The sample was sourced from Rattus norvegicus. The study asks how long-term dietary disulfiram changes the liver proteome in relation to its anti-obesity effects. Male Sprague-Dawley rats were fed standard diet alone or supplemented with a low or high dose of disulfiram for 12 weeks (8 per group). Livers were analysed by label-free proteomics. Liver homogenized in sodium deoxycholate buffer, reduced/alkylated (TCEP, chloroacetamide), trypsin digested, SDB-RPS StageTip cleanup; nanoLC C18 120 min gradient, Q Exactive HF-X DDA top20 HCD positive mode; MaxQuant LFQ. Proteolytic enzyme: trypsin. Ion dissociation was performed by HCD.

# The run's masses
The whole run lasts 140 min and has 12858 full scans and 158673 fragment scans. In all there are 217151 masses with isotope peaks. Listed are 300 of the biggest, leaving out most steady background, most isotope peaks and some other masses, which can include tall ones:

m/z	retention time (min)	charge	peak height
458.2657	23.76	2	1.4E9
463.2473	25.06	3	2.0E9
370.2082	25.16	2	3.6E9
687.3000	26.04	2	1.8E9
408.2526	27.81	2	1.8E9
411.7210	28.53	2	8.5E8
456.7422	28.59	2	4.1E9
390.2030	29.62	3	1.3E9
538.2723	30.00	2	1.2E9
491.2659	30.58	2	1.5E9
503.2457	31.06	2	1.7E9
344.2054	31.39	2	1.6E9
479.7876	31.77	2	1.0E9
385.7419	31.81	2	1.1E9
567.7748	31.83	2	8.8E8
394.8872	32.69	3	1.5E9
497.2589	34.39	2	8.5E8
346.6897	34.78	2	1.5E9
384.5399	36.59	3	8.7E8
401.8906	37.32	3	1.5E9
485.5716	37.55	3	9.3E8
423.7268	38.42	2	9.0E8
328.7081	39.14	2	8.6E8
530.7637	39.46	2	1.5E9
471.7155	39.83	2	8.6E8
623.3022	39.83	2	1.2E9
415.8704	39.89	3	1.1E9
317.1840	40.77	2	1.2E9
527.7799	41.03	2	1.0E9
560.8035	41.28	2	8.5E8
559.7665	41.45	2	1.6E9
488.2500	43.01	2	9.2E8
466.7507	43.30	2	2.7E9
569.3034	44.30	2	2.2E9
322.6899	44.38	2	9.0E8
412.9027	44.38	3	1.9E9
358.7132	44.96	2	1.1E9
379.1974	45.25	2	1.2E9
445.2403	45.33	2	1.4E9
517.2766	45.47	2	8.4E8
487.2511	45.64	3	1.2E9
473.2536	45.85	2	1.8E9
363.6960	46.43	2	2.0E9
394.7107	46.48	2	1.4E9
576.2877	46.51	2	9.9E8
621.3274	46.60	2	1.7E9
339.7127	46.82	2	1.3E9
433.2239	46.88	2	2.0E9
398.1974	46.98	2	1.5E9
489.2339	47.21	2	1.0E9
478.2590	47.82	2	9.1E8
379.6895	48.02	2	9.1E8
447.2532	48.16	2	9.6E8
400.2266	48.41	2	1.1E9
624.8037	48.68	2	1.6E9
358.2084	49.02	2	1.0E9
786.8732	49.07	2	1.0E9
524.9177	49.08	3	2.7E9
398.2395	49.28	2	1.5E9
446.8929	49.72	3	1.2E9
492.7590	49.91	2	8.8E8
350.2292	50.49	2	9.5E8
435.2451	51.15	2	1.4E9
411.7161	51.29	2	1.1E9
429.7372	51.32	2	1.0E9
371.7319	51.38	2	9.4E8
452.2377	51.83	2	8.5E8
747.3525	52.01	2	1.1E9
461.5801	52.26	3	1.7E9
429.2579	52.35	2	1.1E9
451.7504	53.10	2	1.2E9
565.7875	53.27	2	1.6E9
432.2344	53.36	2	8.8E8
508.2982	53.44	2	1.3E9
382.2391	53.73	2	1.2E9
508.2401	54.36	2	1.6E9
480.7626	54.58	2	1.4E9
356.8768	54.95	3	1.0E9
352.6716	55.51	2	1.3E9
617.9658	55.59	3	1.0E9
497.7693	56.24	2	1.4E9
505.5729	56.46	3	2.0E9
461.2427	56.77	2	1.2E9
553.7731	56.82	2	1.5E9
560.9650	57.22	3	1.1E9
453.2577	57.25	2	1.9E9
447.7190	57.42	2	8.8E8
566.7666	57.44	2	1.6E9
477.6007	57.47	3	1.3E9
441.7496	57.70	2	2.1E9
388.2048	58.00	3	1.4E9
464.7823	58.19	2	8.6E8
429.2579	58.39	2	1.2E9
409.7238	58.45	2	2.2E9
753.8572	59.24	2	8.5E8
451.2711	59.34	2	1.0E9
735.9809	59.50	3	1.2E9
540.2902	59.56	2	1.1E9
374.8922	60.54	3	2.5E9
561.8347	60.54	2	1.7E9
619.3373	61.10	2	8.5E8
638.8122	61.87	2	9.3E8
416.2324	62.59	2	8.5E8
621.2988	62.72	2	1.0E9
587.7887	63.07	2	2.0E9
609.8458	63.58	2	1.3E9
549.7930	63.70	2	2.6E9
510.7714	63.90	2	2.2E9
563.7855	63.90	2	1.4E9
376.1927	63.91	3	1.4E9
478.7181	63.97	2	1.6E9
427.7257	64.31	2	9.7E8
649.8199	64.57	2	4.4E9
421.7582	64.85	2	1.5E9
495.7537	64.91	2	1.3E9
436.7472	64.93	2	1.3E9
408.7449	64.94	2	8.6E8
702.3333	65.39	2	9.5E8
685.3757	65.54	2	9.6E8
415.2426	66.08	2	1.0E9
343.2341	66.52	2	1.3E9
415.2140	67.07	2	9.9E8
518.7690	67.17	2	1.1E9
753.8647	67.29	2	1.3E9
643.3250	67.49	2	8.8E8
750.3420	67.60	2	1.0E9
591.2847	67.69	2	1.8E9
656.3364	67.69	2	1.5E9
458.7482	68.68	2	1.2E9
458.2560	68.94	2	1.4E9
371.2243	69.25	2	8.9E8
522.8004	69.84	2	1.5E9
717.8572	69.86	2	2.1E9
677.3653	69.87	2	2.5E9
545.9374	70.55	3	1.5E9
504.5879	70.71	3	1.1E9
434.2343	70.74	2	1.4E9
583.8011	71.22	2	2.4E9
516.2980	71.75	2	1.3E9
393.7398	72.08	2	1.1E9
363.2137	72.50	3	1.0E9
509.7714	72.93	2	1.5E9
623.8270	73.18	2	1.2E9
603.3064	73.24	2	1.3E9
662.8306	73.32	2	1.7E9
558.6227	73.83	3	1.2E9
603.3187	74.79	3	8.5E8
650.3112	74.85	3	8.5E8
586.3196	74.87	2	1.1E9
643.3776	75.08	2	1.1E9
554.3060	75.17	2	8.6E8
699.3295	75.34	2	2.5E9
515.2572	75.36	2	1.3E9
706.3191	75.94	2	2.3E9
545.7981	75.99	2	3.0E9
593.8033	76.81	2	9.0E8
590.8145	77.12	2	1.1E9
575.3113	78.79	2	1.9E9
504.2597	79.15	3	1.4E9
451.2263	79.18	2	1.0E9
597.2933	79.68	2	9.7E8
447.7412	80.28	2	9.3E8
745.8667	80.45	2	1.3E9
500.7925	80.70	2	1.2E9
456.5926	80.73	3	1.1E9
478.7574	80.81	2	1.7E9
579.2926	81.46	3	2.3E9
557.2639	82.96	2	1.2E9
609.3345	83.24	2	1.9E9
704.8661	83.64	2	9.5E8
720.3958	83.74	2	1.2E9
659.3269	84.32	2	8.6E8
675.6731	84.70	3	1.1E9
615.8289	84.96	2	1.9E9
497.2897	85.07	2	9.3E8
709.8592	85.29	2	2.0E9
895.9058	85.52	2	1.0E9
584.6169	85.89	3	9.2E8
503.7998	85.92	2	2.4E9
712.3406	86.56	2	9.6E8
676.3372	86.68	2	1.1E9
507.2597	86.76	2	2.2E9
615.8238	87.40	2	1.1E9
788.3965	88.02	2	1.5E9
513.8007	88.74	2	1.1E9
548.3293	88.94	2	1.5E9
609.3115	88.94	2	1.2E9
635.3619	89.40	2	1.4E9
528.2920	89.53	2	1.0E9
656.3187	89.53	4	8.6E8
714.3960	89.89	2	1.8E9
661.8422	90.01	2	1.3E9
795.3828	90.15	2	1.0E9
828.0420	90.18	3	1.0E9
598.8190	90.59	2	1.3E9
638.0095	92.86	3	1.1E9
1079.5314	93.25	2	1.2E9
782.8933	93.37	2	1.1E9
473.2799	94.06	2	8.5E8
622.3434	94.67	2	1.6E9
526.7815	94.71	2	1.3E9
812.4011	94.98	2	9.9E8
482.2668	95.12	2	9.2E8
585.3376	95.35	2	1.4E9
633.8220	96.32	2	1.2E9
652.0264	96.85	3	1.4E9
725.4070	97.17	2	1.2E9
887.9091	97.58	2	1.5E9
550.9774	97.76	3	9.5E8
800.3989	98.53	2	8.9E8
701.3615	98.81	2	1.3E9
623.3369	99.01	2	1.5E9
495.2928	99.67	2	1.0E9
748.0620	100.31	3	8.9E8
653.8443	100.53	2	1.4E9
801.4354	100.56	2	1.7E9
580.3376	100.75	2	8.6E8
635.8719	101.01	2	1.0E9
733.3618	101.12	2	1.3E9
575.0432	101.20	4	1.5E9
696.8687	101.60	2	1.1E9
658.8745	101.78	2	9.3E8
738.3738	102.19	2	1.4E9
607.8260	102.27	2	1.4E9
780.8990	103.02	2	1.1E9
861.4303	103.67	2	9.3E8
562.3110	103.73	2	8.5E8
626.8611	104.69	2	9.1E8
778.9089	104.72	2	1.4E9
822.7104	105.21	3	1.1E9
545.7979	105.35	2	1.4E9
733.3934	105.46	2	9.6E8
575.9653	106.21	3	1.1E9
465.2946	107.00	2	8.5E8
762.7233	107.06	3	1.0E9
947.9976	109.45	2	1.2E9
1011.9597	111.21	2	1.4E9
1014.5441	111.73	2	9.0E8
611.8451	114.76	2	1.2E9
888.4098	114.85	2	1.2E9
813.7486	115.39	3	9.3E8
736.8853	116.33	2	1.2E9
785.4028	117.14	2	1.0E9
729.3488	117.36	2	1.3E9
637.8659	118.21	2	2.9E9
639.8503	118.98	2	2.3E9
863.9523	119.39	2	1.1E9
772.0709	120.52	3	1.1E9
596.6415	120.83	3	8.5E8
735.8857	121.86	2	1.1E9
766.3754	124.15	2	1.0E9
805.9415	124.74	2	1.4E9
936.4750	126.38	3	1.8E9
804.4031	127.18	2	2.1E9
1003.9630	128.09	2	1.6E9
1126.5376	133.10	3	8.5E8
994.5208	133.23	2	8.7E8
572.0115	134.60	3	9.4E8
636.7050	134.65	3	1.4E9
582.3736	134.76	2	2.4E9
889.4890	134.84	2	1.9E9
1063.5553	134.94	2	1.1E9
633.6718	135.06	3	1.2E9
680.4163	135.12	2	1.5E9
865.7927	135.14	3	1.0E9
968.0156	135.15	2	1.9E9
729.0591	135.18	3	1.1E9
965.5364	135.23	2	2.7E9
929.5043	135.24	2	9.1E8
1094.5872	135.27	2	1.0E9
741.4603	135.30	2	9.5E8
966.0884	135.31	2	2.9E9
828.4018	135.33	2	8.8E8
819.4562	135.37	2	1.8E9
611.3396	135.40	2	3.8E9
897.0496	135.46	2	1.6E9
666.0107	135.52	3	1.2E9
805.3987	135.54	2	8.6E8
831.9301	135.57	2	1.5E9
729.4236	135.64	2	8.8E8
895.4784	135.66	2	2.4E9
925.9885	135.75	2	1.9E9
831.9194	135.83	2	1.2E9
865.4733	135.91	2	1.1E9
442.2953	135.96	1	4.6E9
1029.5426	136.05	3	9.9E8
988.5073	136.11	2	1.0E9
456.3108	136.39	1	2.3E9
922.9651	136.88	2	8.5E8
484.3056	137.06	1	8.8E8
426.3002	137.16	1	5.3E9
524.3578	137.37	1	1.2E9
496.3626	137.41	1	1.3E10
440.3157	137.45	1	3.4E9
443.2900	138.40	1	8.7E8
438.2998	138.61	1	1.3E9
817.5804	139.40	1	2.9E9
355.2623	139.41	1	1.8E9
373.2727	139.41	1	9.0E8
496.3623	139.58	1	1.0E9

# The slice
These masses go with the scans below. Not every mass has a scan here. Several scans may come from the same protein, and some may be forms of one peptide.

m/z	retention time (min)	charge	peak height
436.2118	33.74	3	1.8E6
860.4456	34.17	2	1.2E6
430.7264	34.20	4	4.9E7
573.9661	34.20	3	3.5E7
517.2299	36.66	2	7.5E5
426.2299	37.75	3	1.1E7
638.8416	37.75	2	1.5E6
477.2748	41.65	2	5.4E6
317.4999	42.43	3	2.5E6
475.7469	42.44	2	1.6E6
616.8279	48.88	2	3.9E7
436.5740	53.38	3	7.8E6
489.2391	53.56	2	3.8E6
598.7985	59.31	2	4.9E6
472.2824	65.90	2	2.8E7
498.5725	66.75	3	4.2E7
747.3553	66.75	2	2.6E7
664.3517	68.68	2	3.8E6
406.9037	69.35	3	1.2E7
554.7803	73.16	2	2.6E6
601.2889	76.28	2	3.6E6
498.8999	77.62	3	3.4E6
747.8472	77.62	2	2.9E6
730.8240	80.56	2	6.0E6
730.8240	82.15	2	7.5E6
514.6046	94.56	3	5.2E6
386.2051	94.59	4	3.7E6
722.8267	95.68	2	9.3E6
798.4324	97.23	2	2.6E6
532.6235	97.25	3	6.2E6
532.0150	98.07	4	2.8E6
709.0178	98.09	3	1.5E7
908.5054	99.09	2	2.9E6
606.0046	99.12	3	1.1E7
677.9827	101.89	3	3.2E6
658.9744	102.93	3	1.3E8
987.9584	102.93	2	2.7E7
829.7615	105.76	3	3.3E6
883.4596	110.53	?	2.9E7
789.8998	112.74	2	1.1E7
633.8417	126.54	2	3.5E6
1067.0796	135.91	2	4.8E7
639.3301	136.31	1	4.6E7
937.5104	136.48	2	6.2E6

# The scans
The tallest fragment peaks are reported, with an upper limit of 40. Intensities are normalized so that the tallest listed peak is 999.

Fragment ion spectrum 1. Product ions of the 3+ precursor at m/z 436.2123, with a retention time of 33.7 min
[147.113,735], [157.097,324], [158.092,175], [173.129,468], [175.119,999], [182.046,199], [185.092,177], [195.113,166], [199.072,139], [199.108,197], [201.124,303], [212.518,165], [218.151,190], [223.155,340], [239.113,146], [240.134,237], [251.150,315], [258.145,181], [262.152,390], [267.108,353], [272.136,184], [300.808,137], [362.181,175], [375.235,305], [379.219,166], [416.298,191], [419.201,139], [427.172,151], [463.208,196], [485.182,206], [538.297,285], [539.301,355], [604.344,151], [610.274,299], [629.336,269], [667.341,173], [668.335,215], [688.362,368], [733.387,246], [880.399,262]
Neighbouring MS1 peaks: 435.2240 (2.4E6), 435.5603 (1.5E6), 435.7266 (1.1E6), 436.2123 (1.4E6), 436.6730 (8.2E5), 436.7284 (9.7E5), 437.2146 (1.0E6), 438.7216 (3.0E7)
Leading candidate: LSPEDKETMEK
Reliability: very likely
Peak assignments: y1 147.11 | a2 173.13 | b2 201.12 | y2-18 258.15 | y7 880.40

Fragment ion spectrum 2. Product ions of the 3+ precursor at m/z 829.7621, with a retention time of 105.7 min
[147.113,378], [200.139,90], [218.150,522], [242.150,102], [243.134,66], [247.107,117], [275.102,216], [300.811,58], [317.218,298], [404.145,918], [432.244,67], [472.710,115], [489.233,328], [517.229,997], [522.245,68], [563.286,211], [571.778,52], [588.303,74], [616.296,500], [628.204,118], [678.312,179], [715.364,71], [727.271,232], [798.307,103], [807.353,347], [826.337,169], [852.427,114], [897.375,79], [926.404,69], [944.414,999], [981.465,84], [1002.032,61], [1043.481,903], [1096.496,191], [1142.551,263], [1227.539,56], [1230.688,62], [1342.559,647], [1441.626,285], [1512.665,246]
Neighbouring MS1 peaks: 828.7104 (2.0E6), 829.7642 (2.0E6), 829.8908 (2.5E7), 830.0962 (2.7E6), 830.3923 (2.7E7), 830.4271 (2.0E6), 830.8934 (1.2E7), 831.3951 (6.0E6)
Leading candidate: IQEDPSLC[Carbamidomethyl]GEKPSISAVTVELSK
Reliability: toss-up
Peak assignments: y1 147.11 | b2 242.15 | b8-17 926.40 | y12 1230.69

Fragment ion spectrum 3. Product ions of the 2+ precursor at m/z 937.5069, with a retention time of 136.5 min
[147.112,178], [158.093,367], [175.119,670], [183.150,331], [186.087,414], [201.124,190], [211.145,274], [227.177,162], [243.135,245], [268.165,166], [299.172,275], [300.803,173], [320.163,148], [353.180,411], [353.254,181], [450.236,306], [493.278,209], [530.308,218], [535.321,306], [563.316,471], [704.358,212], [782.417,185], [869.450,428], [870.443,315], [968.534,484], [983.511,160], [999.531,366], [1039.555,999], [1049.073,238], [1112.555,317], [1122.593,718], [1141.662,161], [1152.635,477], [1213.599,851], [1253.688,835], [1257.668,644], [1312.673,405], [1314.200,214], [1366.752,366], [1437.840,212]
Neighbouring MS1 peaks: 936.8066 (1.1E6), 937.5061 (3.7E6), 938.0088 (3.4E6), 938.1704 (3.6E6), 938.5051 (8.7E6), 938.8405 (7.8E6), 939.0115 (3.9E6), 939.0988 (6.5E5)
Leading candidate: TSTFALTIAVSALFFER
Reliability: near certain
Peak assignments: y1-17 158.09 | y1 175.12 | internal TFA 320.16 | b7-18 704.36 | y6 782.42 | y7 869.45 | y8 968.53 | y9 1039.56 | y10 1152.64 | y11 1253.69 | y12 1366.75

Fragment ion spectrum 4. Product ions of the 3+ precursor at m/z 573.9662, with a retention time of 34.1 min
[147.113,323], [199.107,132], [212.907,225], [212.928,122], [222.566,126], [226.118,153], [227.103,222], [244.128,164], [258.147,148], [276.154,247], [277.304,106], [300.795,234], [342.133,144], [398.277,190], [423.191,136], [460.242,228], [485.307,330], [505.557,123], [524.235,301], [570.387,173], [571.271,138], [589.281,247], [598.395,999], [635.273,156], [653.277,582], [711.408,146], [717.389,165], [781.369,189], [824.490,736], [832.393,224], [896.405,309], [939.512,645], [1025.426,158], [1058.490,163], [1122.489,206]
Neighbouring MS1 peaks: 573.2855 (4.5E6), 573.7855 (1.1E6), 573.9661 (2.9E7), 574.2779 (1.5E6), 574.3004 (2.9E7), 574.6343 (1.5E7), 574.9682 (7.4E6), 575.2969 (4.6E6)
Leading candidate: LGGK[Trimethyl]LSPEDKETM[Oxidation]EK
Reliability: very likely
Peak assignments: y1 147.11 | internal PE-28 199.11 | internal PE 227.10 | internal DK 244.13 | y2-18 258.15 | y2 276.15 | b4 398.28 | y3 423.19 | y4-64 460.24 | y4 524.24 | y5-64 589.28 | b6 598.40 | y5-18 635.27 | y5 653.28 | y6 781.37 | b8 824.49 | y7 896.41 | b9 939.51 | y8 1025.43 | y9 1122.49

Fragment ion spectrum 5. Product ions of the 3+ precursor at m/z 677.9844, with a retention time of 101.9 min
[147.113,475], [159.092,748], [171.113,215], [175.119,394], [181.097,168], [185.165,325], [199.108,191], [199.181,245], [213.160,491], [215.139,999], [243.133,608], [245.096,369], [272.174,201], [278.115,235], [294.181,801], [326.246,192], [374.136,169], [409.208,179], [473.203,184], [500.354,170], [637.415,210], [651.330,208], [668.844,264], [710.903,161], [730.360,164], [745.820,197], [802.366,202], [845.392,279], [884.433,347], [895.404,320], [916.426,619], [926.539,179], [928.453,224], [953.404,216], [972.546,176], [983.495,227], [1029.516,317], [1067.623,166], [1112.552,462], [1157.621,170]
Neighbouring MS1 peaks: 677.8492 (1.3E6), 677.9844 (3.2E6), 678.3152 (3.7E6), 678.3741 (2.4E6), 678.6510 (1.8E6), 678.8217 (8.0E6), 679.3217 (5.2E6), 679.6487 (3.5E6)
Leading candidate: IEWLESH[Carbamidomethyl]QDADIEDFK
Reliability: long shot
Peak assignments: y1 147.11 | imm W 159.09 | a2 215.14 | b2 243.13 | y2 294.18 | y3 409.21 | y5 651.33 | y12(2+) 745.82 | y13(2+) 802.37 | y14(2+) 895.40

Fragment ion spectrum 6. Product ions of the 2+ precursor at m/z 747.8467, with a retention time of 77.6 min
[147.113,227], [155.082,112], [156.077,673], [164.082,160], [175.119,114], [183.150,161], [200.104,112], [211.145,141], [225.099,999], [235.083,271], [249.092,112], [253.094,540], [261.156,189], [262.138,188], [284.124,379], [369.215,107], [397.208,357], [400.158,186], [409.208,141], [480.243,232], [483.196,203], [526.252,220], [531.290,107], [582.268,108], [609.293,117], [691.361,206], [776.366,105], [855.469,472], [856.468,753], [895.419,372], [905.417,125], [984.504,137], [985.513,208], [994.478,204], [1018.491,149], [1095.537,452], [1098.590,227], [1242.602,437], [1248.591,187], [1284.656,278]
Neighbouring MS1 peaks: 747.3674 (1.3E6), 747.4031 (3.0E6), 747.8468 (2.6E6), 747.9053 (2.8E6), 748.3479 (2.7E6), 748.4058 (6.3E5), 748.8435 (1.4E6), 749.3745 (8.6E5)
Leading candidate: N[Deamidated]HFTVSQAEAFDK
Reliability: near certain
Peak assignments: y1 147.11 | internal QA 200.10 | a2 225.10 | b2-18 235.08 | b2 253.09 | y2 262.14 | b3 400.16 | y3 409.21 | y4 480.24 | b4-18 483.20 | b5-18 582.27 | y5 609.29 | y8 895.42 | y9 994.48 | y10 1095.54 | y11 1242.60

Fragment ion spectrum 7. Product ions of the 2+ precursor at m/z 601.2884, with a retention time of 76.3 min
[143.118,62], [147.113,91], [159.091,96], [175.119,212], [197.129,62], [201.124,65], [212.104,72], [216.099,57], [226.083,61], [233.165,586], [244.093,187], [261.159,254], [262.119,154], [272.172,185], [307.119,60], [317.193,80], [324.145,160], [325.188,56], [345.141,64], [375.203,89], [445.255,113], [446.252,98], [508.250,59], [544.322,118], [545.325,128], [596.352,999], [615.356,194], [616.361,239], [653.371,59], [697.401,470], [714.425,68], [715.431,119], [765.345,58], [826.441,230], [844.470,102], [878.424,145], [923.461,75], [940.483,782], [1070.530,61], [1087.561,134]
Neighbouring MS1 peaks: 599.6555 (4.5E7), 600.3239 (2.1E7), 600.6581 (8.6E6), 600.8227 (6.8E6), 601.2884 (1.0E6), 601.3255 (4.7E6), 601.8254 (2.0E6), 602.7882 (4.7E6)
Leading candidate: WHLEDLC[Carbamidomethyl]TK
Reliability: very likely
Peak assignments: y1 147.11 | imm W 159.09 | b2 324.15 | y8(2+) 508.25 | y6 765.35 | y7 878.42

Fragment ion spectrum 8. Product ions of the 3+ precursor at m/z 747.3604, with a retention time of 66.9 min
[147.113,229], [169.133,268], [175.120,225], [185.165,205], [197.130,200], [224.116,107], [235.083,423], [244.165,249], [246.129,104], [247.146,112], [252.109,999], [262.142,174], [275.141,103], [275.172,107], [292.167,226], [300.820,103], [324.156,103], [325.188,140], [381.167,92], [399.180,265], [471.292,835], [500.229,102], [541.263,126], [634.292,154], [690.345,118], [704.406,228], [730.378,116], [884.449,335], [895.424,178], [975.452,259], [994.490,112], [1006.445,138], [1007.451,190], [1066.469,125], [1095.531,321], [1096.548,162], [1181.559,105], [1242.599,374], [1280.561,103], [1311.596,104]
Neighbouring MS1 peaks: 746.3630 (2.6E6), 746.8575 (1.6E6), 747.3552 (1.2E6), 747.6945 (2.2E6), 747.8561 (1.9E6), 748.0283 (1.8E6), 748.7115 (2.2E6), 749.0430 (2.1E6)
Leading candidate: GTVGDWKNHFTVSQAEAFDK picked at isotope +3
Reliability: very likely
Lower-ranked matches: GTVGDWKN[Deamidated]HFTVSQAEAFDK picked at isotope +2 (long shot)
The 1 Da shift has two readings: isotope or deamidation.
Peak assignments under the best match: y1 147.11 | y2 262.14 | y12(2+) 690.35 | y8 895.42 | y9 994.49 | y10 1095.53 | y11 1242.60

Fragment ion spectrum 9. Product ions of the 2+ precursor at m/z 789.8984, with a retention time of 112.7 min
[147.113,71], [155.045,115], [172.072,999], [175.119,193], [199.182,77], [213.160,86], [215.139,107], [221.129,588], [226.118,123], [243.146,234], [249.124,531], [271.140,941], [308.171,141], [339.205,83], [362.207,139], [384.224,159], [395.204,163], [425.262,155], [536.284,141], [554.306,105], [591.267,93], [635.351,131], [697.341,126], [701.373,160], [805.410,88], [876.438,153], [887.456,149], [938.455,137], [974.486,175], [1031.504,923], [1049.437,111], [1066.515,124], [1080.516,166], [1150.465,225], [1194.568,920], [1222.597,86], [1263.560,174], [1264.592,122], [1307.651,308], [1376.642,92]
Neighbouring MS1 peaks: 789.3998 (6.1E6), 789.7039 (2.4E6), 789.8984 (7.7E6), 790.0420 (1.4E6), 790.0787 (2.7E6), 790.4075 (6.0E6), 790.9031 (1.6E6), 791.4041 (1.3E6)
Leading candidate: GNVLYGSWFEHIR picked at isotope +1
Reliability: near certain
Peak assignments: b2-17 155.05 | b2 172.07 | y1 175.12 | internal VL 213.16 | a3 243.15 | b3 271.14 | b4 384.22 | y3 425.26 | y4 554.31 | y5 701.37 | y6 887.46 | y7 974.49 | y8 1031.50 | y9 1194.57 | y10 1307.65

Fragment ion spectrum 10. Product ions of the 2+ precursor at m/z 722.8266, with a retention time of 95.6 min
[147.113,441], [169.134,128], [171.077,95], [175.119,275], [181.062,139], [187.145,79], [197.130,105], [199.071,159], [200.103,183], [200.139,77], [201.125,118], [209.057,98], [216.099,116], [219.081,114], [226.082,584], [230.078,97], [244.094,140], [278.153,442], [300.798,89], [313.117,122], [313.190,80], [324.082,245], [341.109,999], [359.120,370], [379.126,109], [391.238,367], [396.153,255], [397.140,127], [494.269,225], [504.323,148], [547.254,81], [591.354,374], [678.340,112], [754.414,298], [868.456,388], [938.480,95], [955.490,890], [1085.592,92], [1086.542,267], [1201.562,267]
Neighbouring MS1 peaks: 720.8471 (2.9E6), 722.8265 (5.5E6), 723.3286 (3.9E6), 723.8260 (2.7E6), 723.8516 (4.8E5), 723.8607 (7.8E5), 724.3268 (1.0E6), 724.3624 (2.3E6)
Leading candidate: ENDMSNYSLLMK
Reliability: near certain
Peak assignments: y1 147.11 | internal SL 201.13 | a2 216.10 | internal MS 219.08 | b2-18 226.08 | internal ND 230.08 | b2 244.09 | y2 278.15 | b3-18 341.11 | b3 359.12 | y3 391.24 | y4 504.32 | y5 591.35 | y6 754.41 | y7 868.46 | y8 955.49 | y9 1086.54 | y10 1201.56

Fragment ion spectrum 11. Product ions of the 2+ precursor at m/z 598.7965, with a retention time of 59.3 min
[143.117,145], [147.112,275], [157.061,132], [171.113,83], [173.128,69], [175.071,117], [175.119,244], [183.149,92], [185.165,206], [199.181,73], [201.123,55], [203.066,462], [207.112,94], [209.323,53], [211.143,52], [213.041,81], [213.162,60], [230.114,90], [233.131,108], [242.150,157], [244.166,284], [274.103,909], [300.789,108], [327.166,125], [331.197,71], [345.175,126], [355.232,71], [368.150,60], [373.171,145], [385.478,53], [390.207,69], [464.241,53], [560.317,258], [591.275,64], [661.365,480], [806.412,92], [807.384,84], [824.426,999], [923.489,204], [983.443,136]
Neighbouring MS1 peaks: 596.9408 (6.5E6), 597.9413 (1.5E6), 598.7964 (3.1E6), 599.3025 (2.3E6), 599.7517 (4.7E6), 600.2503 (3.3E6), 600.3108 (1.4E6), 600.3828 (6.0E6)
Leading candidate: SDAVYTGLNTR
Reliability: near certain
Peak assignments: internal AV-28 143.12 | internal AV 171.11 | a2 175.07 | y1 175.12 | b2 203.07 | b3 274.10 | a4 345.18 | b4 373.17 | y3 390.21 | y5 560.32 | y6 661.37 | y7-18 806.41 | b8 807.38 | y7 824.43 | y8 923.49

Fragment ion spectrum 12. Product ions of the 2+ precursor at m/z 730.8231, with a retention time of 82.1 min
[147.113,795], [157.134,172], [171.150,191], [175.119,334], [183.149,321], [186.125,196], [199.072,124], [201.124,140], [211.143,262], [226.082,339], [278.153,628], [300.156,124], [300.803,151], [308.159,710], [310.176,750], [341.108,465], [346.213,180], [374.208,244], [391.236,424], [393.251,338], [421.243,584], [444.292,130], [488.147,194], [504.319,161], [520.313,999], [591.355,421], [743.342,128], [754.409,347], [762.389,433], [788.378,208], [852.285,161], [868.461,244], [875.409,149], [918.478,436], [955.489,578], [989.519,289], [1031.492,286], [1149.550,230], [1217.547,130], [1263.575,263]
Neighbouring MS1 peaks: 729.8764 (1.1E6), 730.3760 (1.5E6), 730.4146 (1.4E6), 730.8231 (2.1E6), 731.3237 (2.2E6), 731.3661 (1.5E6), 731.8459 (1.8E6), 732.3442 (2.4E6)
Relative to scan 10, the neutral mass is about 15.99 Da heavier. The peaks in common include scan 10's y1, y2, y3, y4, y5, y6, y7 and y8. Moved by the same mass: that scan's y10 to 1217.55.
Leading candidate: ENDM[Oxidation]SNYSLLMK
Reliability: near certain
Peak assignments: y1 147.11 | b2-18 226.08 | y2 278.15 | b3-18 341.11 | y3-17 374.21 | y3 391.24 | b4-18 488.15 | y4 504.32 | y5 591.36 | y6 754.41 | b7-18 852.29 | y7 868.46 | y8 955.49 | y10 1217.55

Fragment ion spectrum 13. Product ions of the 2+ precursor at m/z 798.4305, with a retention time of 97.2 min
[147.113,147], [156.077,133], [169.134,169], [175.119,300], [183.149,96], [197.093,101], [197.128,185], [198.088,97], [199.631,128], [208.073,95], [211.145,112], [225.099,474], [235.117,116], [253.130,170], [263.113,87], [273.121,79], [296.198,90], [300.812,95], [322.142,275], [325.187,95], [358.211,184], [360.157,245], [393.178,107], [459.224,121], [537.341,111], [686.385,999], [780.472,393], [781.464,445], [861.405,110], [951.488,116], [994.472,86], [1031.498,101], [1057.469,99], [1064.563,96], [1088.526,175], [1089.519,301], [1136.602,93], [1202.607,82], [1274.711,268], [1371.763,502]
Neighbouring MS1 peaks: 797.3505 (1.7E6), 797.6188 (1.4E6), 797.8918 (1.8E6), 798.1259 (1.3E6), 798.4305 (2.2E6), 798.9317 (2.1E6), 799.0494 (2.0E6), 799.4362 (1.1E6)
Leading candidate: SHPPLLQTEITGFR
Reliability: very likely
Peak assignments: y1 175.12 | b2 225.10 | y12(2+) 686.39 | y8 951.49 | y11 1274.71 | y12 1371.76

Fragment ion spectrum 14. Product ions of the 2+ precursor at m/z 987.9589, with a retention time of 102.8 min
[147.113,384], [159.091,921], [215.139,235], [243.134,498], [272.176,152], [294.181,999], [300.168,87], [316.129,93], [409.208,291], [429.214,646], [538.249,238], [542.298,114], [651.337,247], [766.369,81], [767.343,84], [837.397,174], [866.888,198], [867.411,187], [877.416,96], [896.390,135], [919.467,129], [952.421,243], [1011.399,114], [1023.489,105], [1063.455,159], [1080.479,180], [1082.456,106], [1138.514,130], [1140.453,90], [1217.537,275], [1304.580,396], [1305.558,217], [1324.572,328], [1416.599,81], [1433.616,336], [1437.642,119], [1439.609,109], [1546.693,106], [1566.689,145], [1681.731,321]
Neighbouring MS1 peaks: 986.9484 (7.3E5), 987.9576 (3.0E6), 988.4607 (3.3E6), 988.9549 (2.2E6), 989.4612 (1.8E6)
Leading candidate: IEWLESHQDADIEDFK
Reliability: near certain
Peak assignments: y1 147.11 | imm W 159.09 | a2 215.14 | b2 243.13 | internal WL-28 272.18 | y2 294.18 | internal WL 300.17 | internal EW 316.13 | y3 409.21 | b3 429.21 | y4 538.25 | b4 542.30 | y5 651.34 | y6 766.37 | y7 837.40 | y14(2+) 866.89 | b7-18 877.42 | y8 952.42 | b8 1023.49 | y9-17 1063.46 | y9 1080.48 | b9 1138.51 | y10 1217.54 | y11 1304.58 | b11 1324.57 | y12-17 1416.60 | y12 1433.62 | b12 1437.64 | y13 1546.69 | b13 1566.69 | b14 1681.73

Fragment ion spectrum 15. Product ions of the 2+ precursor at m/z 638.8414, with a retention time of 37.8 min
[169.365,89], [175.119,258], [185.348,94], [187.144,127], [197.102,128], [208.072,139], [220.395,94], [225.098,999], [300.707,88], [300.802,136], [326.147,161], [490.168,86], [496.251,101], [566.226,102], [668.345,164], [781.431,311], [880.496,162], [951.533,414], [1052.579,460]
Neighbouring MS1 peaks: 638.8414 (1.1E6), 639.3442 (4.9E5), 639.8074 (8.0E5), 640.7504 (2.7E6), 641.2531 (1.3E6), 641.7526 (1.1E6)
Leading candidate: SHTAVIHQLDR
Reliability: near certain
Peak assignments: y1 175.12 | a2 197.10 | b2 225.10 | b3 326.15 | b5 496.25 | y5 668.35 | y6 781.43 | y7 880.50 | y8 951.53 | y9 1052.58

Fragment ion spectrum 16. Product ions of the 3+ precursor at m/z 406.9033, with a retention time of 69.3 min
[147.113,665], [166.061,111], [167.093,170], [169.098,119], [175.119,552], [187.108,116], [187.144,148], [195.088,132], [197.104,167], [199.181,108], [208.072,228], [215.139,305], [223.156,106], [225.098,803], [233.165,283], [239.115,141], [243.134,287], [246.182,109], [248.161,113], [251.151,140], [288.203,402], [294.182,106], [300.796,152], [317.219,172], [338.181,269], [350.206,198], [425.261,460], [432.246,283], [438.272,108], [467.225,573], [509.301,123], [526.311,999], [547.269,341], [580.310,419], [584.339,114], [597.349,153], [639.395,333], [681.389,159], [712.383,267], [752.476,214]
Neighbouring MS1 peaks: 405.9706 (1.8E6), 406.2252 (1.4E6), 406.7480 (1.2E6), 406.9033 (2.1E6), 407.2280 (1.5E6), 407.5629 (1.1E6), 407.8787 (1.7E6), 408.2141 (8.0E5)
Leading candidate: SHLEIITHLR
Reliability: near certain
Peak assignments: y1 175.12 | internal IT-28 187.14 | a2 197.10 | internal IT 215.14 | internal HL-28 223.16 | b2 225.10 | internal TH 239.12 | internal LE 243.13 | internal HL 251.15 | y2 288.20 | b3 338.18 | y3 425.26 | b4 467.23 | y4 526.31 | b5 580.31 | y5 639.40 | y6 752.48

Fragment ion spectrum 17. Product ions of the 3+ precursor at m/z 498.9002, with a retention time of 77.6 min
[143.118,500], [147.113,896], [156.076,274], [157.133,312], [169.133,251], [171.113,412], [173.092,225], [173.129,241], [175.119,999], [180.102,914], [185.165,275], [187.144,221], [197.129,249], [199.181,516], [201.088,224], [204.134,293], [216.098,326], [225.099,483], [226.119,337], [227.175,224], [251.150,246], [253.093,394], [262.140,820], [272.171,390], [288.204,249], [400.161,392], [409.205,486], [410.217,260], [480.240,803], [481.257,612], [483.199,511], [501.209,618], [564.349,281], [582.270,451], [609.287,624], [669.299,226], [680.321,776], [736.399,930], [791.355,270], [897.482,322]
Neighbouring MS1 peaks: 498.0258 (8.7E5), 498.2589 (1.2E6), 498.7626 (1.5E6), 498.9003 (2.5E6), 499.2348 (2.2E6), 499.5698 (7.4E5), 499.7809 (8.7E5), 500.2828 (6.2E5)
The same neutral mass as scan 6, at another charge and at about the same time. Shared peaks include that scan's b2, b3, y1, y2, y3, y4 and y5.
Leading candidate: N[Deamidated]HFTVSQAEAFDK
Reliability: near certain
Peak assignments: y1 147.11 | internal AE-28 173.09 | internal AE 201.09 | internal SQ 216.10 | a2 225.10 | b2 253.09 | y2 262.14 | b3 400.16 | y3 409.21 | y4 480.24 | b4-18 483.20 | b4 501.21 | b5-18 582.27 | y5 609.29 | b6-18 669.30 | y6 680.32 | y7-17 791.36

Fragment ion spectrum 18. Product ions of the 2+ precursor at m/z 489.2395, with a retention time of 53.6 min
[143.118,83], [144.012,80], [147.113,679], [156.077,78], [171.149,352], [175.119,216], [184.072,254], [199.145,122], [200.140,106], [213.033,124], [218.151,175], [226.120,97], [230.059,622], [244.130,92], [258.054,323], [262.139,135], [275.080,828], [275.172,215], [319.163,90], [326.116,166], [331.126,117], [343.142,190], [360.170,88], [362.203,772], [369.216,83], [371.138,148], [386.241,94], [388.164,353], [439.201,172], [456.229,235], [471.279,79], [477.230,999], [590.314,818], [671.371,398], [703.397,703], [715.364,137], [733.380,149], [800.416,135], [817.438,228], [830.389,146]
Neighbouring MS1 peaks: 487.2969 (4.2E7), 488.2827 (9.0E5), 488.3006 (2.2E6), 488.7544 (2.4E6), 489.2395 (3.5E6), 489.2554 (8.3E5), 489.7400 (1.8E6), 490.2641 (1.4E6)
Leading candidate: C[Carbamidomethyl]NISLENK
Reliability: likely
Peak assignments: y1 147.11 | y2-17 244.13 | b2-17 258.05 | b2 275.08 | a3 360.17 | b3-17 371.14 | b3 388.16 | y5 590.31 | y6 703.40 | y7-17 800.42 | y7 817.44

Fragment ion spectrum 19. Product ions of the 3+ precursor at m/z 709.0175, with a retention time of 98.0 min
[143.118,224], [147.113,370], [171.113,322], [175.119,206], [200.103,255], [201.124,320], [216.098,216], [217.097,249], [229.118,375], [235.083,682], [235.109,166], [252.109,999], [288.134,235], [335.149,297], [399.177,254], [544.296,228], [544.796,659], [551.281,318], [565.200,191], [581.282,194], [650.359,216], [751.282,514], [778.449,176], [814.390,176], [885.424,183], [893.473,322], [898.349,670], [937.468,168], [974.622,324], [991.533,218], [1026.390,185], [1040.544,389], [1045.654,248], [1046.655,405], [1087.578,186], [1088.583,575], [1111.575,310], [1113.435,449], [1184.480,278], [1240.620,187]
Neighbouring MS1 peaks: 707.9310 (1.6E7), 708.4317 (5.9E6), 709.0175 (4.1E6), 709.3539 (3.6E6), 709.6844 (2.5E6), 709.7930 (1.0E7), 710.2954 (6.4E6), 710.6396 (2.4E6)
Leading candidate: NHFTVSQAEAFDKVFQEK
Reliability: near certain
Peak assignments: y1 147.11 | internal QA 200.10 | internal TV 201.12 | internal SQ 216.10 | b2-17 235.08 | b2 252.11 | b6-17(2+) 335.15 | b3 399.18 | y4 551.28 | b5-18 581.28 | y5 650.36 | y6 778.45 | b7 814.39 | b8 885.42 | y7 893.47 | y16(2+) 937.47 | y8 1040.54 | y9 1111.58 | y10 1240.62
Another precursor seems to contribute: FSASQFWDDC[Carbamidomethyl]R (2+, m/z 709.79): y1 175.12 | b2 235.11 | y4 565.20 | y5 751.28 | y6 898.35 | y8 1113.44 | y9 1184.48

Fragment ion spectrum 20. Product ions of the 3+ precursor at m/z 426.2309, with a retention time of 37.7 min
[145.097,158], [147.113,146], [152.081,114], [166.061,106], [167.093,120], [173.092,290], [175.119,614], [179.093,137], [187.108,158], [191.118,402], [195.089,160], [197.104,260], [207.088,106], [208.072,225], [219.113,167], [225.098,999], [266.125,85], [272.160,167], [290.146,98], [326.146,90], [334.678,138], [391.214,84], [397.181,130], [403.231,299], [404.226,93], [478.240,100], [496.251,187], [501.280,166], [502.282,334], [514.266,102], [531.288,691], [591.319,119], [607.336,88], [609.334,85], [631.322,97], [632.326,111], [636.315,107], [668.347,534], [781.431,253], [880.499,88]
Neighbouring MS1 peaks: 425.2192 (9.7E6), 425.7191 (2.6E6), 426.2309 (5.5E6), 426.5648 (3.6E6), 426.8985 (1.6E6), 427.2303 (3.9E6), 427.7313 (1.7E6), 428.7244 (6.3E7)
The same neutral mass as scan 15, at another charge and at about the same time. Recurring here: that scan's b2, b3, b5, y1, y5, y6 and y7.
Leading candidate: SHTAVIHQLDR
Reliability: near certain
Peak assignments: internal TA-28 145.10 | internal TA 173.09 | y1 175.12 | a2 197.10 | b2-18 207.09 | b2 225.10 | internal HQ 266.13 | internal TAV 272.16 | y2 290.15 | b3 326.15 | y5(2+) 334.68 | b4 397.18 | y3 403.23 | b5-18 478.24 | b5 496.25 | y4-17 514.27 | y4 531.29 | b6-18 591.32 | b6 609.33 | y5 668.35 | y6 781.43 | y7 880.50

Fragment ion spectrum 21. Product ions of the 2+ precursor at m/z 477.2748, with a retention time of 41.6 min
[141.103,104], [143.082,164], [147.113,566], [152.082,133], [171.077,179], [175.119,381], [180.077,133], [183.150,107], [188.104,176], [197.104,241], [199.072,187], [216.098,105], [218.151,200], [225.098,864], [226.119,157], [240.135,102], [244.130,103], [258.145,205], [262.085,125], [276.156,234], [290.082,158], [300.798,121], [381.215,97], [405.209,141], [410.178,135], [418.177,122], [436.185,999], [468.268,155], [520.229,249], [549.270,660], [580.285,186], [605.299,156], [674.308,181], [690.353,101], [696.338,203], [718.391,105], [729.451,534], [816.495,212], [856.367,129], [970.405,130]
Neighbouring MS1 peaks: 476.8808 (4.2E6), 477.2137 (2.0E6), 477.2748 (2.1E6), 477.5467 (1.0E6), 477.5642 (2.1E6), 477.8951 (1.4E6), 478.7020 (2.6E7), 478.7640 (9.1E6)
Leading candidate: HSPISTLAK
Reliability: near certain
Peak assignments: y1 147.11 | a2 197.10 | y2 218.15 | b2 225.10 | precursor-18(2+) 468.27 | b6-18 605.30 | b7-18 718.39 | y7 729.45

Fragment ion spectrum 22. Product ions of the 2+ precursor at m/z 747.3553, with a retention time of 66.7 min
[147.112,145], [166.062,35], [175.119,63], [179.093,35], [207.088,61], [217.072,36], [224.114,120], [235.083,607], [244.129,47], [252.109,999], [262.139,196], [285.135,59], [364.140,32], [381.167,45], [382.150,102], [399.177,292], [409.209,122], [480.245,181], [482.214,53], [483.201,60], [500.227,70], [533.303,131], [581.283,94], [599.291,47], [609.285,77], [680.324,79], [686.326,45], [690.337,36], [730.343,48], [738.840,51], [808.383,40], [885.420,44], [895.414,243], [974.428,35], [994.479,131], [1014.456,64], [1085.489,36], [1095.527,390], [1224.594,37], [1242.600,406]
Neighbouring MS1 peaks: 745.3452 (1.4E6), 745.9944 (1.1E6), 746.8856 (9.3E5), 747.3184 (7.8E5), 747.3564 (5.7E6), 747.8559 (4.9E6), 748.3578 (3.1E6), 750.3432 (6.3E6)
Against scan 17, the neutral mass is about 0.98 Da lighter. The peaks in common include that scan's y1, y2, y3, y4, y5 and y6. Shifted by that mass: scan 17's b2 to 252.11, b3 to 399.18, b4 to 500.23.
Leading candidate: NHFTVSQAEAFDK
Reliability: near certain
Peak assignments: y1 147.11 | a2 224.11 | b2-17 235.08 | y2-18 244.13 | b2 252.11 | y2 262.14 | internal HF 285.14 | b3-18 381.17 | b3-17 382.15 | b3 399.18 | y3 409.21 | y4 480.25 | b4-18 482.21 | b4-17 483.20 | b4 500.23 | b5-18 581.28 | b5 599.29 | y5 609.29 | y6 680.32 | b6 686.33 | y12(2+) 690.34 | precursor-17(2+) 738.84 | y7 808.38 | b8 885.42 | y8 895.41 | y9 994.48 | b9 1014.46 | y10 1095.53 | y11-18 1224.59 | y11 1242.60

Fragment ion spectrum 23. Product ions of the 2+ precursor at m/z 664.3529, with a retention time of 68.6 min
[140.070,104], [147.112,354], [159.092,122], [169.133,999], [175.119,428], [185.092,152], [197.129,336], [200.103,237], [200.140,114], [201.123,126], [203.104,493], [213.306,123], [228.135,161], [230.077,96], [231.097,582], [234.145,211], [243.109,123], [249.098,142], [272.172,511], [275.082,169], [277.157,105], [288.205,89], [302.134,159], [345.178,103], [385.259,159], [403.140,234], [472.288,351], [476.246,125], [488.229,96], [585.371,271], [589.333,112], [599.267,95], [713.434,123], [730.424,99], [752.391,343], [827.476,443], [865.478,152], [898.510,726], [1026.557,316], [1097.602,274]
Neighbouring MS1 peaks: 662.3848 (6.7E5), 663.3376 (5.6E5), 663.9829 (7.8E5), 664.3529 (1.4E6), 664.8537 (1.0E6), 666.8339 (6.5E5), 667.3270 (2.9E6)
Leading candidate: TEAQANQISLPR
Reliability: near certain
Peak assignments: y1 175.12 | internal AQ 200.10 | internal IS 201.12 | a2 203.10 | b2 231.10 | internal NQ 243.11 | y2 272.17 | b3 302.13 | y3 385.26 | y4 472.29 | y5 585.37 | y6 713.43 | y7 827.48 | y8 898.51 | y9 1026.56 | y10 1097.60

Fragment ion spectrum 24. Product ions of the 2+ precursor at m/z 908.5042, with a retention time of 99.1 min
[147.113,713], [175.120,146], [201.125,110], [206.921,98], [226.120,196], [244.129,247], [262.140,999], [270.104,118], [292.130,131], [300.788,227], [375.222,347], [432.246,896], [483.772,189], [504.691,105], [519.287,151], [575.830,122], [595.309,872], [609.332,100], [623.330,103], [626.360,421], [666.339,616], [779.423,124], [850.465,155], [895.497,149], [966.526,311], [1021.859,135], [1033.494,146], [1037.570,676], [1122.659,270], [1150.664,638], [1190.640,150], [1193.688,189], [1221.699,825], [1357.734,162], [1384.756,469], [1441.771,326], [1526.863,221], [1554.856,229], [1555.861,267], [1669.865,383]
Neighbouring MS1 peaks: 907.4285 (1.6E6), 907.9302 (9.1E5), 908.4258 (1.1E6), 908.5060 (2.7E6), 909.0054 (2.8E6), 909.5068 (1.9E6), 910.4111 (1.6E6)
Leading candidate: RIINEPTAAAIAYGLDK
Reliability: near certain
Peak assignments: y1 147.11 | y2-18 244.13 | y2 262.14 | internal AYG 292.13 | y3 375.22 | y4 432.25 | b9(2+) 483.77 | b10(2+) 519.29 | b11(2+) 575.83 | y5 595.31 | b5-17 609.33 | b5 626.36 | y6 666.34 | y7 779.42 | y8 850.47 | b8 895.50 | b9 966.53 | b10 1037.57 | a11 1122.66 | b11 1150.66 | y12 1190.64 | b12 1221.70 | b13 1384.76 | b14 1441.77 | a15 1526.86 | b15 1554.86 | b15+i 1555.86 | b16 1669.87

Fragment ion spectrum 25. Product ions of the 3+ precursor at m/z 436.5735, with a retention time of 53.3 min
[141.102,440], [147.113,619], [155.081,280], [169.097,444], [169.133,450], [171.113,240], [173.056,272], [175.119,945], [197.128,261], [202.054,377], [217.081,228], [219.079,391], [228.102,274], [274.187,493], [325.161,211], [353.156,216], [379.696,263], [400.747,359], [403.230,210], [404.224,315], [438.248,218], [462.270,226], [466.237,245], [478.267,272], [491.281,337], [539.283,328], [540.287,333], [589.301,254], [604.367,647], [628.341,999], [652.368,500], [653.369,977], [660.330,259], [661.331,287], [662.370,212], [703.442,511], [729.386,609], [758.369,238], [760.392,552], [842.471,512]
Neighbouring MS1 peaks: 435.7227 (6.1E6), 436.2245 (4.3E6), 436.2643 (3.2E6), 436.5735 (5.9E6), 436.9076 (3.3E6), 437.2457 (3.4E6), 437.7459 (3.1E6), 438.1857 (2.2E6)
Leading candidate: LGTGHLTPQEVR
Reliability: near certain
Peak assignments: b2 171.11 | y1 175.12 | y2 274.19 | internal GTGH 353.16 | y3 403.23 | a5 438.25 | b5 466.24 | y11-17(2+) 589.30 | y5 628.34 | y6 729.39 | y7 842.47

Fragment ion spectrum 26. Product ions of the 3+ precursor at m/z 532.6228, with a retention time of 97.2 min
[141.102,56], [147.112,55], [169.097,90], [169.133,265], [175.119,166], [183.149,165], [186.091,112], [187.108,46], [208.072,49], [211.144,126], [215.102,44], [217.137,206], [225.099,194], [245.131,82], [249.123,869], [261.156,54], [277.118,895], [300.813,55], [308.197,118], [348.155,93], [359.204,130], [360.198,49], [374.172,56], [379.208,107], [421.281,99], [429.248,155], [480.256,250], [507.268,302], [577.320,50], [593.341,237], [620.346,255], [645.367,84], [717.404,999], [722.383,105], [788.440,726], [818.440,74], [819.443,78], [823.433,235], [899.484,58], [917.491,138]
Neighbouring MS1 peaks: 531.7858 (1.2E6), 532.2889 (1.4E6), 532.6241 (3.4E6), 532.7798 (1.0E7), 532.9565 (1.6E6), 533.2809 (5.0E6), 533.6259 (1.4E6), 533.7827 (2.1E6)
Leading candidate: SHPPLLQTEITGFR
Reliability: near certain
Peak assignments: y1 175.12 | b2 225.10 | y3 379.21 | y4 480.26 | y5 593.34 | b6 645.37 | y6 722.38 | y7 823.43
Another precursor seems to contribute: FEAPLFNAR (2+, m/z 532.78): b2 277.12 | b3 348.16 | y3 360.20 | y4 507.27 | y6 717.40 | y7 788.44

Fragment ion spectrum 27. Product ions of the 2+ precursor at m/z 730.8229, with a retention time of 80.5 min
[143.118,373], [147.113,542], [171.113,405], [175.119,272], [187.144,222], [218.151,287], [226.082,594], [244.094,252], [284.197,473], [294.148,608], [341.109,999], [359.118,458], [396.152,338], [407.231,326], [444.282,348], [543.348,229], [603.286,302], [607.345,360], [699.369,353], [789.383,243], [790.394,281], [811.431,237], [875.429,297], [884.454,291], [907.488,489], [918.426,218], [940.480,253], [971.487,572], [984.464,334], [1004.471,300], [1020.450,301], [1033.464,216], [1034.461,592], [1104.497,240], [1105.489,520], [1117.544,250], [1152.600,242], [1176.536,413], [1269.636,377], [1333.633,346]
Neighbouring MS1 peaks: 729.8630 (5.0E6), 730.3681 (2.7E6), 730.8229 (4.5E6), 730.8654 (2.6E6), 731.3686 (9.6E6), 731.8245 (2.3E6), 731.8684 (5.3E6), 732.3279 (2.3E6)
Against scan 10, the neutral mass is about 15.99 Da heavier. The peaks in common include scan 10's b2, b3 and y1. Shifted by that mass: that scan's y2 to 294.15, y3 to 407.23, y5 to 607.35, y7 to 884.45, y8 to 971.49.
Leading candidate: ENDMSNYSLLM[Oxidation]K
Reliability: near certain
Peak assignments: y1 147.11 | b2-18 226.08 | b2 244.09 | y2 294.15 | b3-18 341.11 | b3 359.12 | y3 407.23 | y5-64 543.35 | y5 607.35 | y7 884.45 | y8-64 907.49 | y8 971.49
Another precursor seems to contribute: KSEIEYYAM[Oxidation]LAK (2+, m/z 731.37): y2 218.15 | y7 875.43 | b8 984.46 | y8 1004.47 | y11 1333.63

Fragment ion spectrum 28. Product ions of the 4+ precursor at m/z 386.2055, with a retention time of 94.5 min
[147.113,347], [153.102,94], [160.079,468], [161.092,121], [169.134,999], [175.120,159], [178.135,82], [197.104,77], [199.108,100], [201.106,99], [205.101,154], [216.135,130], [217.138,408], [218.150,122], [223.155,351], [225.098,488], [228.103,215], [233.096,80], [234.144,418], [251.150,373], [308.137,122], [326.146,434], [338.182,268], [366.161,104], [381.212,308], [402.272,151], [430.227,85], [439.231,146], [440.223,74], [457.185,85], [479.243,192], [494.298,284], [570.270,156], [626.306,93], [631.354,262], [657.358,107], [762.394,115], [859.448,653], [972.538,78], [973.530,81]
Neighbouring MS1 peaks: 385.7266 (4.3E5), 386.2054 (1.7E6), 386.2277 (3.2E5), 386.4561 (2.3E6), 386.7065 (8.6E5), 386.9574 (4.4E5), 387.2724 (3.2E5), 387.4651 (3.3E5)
Leading candidate: LMTSHLPMHLFSK
Reliability: near certain
Peak assignments: y1 147.11 | y2-18 216.14 | a2 217.14 | y2 234.14 | internal TSH-18 308.14 | internal TSH 326.15 | internal SHL 338.18 | internal PMH 366.16 | y3 381.21 | y7(2+) 430.23 | internal TSHL 439.23 | internal MTSH 457.19 | internal HLPM 479.24 | y4 494.30 | b5 570.27 | internal PMHLF 626.31 | y5 631.35 | y6 762.39 | y7 859.45 | y8 972.54

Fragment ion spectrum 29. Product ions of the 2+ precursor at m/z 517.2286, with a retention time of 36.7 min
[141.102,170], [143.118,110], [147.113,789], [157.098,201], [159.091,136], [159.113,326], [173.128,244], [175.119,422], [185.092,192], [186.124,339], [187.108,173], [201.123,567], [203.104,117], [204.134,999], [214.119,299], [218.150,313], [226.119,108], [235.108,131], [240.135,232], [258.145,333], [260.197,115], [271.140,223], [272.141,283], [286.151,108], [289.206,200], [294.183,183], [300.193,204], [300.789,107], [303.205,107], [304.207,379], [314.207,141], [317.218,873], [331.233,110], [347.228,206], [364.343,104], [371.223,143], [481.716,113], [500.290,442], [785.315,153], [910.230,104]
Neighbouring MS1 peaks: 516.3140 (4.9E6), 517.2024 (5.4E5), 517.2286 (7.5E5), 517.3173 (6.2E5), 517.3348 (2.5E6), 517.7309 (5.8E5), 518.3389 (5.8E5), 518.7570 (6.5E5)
Leading candidate: unidentified

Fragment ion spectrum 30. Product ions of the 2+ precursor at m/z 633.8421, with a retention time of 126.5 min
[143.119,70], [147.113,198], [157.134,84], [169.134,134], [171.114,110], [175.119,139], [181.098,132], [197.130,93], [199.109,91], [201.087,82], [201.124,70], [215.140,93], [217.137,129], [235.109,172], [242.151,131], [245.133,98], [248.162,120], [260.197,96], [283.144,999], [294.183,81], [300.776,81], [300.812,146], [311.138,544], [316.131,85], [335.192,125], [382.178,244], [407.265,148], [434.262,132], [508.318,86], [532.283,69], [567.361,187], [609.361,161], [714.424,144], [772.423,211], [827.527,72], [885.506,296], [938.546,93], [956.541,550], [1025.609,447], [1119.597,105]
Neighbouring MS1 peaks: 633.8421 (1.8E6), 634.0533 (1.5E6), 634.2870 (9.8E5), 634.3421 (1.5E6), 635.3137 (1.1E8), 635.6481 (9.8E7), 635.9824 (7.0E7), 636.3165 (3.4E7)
Leading candidate: FYALYTTFIK
Reliability: near certain
Peak assignments: y1 147.11 | internal YA 235.11 | y2 260.20 | a2 283.14 | b2 311.14 | b3 382.18 | y3 407.27 | y4 508.32 | y5 609.36 | y6 772.42 | y7 885.51 | y8-18 938.55 | y8 956.54 | y9 1119.60

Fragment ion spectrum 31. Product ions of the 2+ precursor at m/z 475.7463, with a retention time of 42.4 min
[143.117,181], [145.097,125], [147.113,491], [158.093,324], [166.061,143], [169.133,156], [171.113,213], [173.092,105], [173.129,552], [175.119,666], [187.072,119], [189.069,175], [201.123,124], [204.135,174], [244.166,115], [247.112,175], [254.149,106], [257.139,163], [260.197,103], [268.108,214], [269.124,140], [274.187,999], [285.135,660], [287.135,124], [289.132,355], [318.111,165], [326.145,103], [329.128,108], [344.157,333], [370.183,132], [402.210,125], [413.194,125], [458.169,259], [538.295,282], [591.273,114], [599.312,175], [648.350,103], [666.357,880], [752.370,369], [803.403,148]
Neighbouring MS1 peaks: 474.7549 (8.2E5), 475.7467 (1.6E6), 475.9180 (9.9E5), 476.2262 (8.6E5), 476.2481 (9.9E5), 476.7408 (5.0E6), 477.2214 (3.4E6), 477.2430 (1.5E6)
Leading candidate: FHQLSYR
Reliability: near certain
Peak assignments: y1-17 158.09 | y1 175.12 | a2 257.14 | b2 285.14 | y6(2+) 402.21 | b3 413.19 | y4 538.30 | y5-18 648.35 | y5 666.36

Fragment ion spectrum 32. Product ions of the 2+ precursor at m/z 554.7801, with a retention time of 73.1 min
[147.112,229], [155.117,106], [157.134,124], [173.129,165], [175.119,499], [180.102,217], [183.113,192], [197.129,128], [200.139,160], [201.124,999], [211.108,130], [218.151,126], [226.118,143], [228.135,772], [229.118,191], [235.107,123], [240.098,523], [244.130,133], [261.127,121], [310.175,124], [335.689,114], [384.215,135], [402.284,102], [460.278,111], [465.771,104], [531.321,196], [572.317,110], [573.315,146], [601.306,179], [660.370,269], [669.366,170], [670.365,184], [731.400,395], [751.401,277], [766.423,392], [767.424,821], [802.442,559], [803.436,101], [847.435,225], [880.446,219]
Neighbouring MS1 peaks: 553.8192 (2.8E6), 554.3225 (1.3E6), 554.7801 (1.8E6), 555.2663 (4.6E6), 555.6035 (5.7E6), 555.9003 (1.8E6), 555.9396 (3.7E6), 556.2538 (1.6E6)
Leading candidate: DLEYQLEAK
Reliability: near certain
Peak assignments: y1 147.11 | y2-18 200.14 | a2 201.12 | b2-18 211.11 | y2 218.15 | b2 229.12 | y4 460.28 | y6 751.40 | y7 880.45

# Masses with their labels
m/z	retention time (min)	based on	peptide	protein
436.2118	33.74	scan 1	LSPEDKETMEK	Hspa5
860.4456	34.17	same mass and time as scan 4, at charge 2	LGGK[Trimethyl]LSPEDKETM[Oxidation]EK	Hspa5
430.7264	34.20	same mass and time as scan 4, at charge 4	LGGK[Trimethyl]LSPEDKETM[Oxidation]EK	Hspa5
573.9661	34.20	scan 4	LGGK[Trimethyl]LSPEDKETM[Oxidation]EK	Hspa5
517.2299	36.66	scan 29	unknown	-
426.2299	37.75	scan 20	SHTAVIHQLDR	Letmd1
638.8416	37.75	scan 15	SHTAVIHQLDR	Letmd1
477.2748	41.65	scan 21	HSPISTLAK	Cgnl1
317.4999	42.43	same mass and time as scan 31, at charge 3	FHQLSYR	Letmd1
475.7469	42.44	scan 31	FHQLSYR	Letmd1
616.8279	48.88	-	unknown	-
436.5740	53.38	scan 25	LGTGHLTPQEVR	Letmd1
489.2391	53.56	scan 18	C[Carbamidomethyl]NISLENK (uncertain)	-
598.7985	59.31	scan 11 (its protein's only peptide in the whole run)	SDAVYTGLNTR	Fcer1g (rests on one peptide)
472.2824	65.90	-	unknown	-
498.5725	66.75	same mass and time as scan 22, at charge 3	NHFTVSQAEAFDK	Sult2a1
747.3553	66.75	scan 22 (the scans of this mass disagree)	NHFTVSQAEAFDK	Sult2a1
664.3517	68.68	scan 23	TEAQANQISLPR	Commd9
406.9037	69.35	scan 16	SHLEIITHLR	Letmd1
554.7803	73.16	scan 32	DLEYQLEAK	Cgnl1
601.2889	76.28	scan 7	WHLEDLC[Carbamidomethyl]TK	Letmd1
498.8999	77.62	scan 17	N[Deamidated]HFTVSQAEAFDK	Sult2a1
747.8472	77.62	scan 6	N[Deamidated]HFTVSQAEAFDK	Sult2a1
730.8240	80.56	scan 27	ENDMSNYSLLM[Oxidation]K	Sult2a1
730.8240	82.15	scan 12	ENDM[Oxidation]SNYSLLMK	Sult2a1
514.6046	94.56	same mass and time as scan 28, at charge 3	LMTSHLPMHLFSK	a variant or close relative of Sult2a1
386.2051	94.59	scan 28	LMTSHLPMHLFSK	a variant or close relative of Sult2a1
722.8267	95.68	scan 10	ENDMSNYSLLMK	Sult2a1
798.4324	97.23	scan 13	SHPPLLQTEITGFR	Rtp4
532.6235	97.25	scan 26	SHPPLLQTEITGFR	Rtp4
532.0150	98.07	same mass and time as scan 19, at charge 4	NHFTVSQAEAFDKVFQEK	Sult2a1
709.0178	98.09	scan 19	NHFTVSQAEAFDKVFQEK	Sult2a1
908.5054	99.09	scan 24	RIINEPTAAAIAYGLDK	Hspa5 (or a close relative)
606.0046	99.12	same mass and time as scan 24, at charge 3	RIINEPTAAAIAYGLDK	Hspa5 (or a close relative)
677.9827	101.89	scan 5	IEWLESH[Carbamidomethyl]QDADIEDFK (only a guess)	Hspa5, if the peptide is right
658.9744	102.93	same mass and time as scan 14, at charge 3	IEWLESHQDADIEDFK	Hspa5
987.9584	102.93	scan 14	IEWLESHQDADIEDFK	Hspa5
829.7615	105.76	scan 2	IQEDPSLC[Carbamidomethyl]GEKPSISAVTVELSK (uncertain)	Commd9, if the peptide is right
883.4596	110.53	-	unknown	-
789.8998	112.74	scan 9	GNVLYGSWFEHIR picked at isotope +1	Sult2a1
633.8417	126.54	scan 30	FYALYTTFIK	Letmd1
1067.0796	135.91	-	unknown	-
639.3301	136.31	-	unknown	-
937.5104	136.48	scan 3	TSTFALTIAVSALFFER	Uqcr10

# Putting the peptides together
- Scans 1, 4, 14 and 24: 4 peptides of Endoplasmic reticulum chaperone BiP (Hspa5, P06761). These scans cover residues 197-213, 582-596 and 602-617 of its 654 residues. 1 of the peptides could also come from a close relative. Scan 5 may belong here too.
- Scans 6, 8, 9, 10, 12, 17, 19, 22, 27 and 28: 6 peptides of Sulfotransferase 2A1 (Sult2a1, P15709) or of its close relatives.
- Scans 7, 15, 16, 20, 25, 30 and 31: 6 peptides of LETM1 domain containing 1 (Letmd1, B0K026). These scans cover residues 82-91, 117-123, 190-199, 212-220, 278-288 and 293-304 of its 371 residues.
- Scans 21 and 32: 2 peptides of Cingulin-like 1 (Cgnl1, A0ABK0LKA5). These scans cover residues 437-445 and 1037-1045 of its 1294 residues.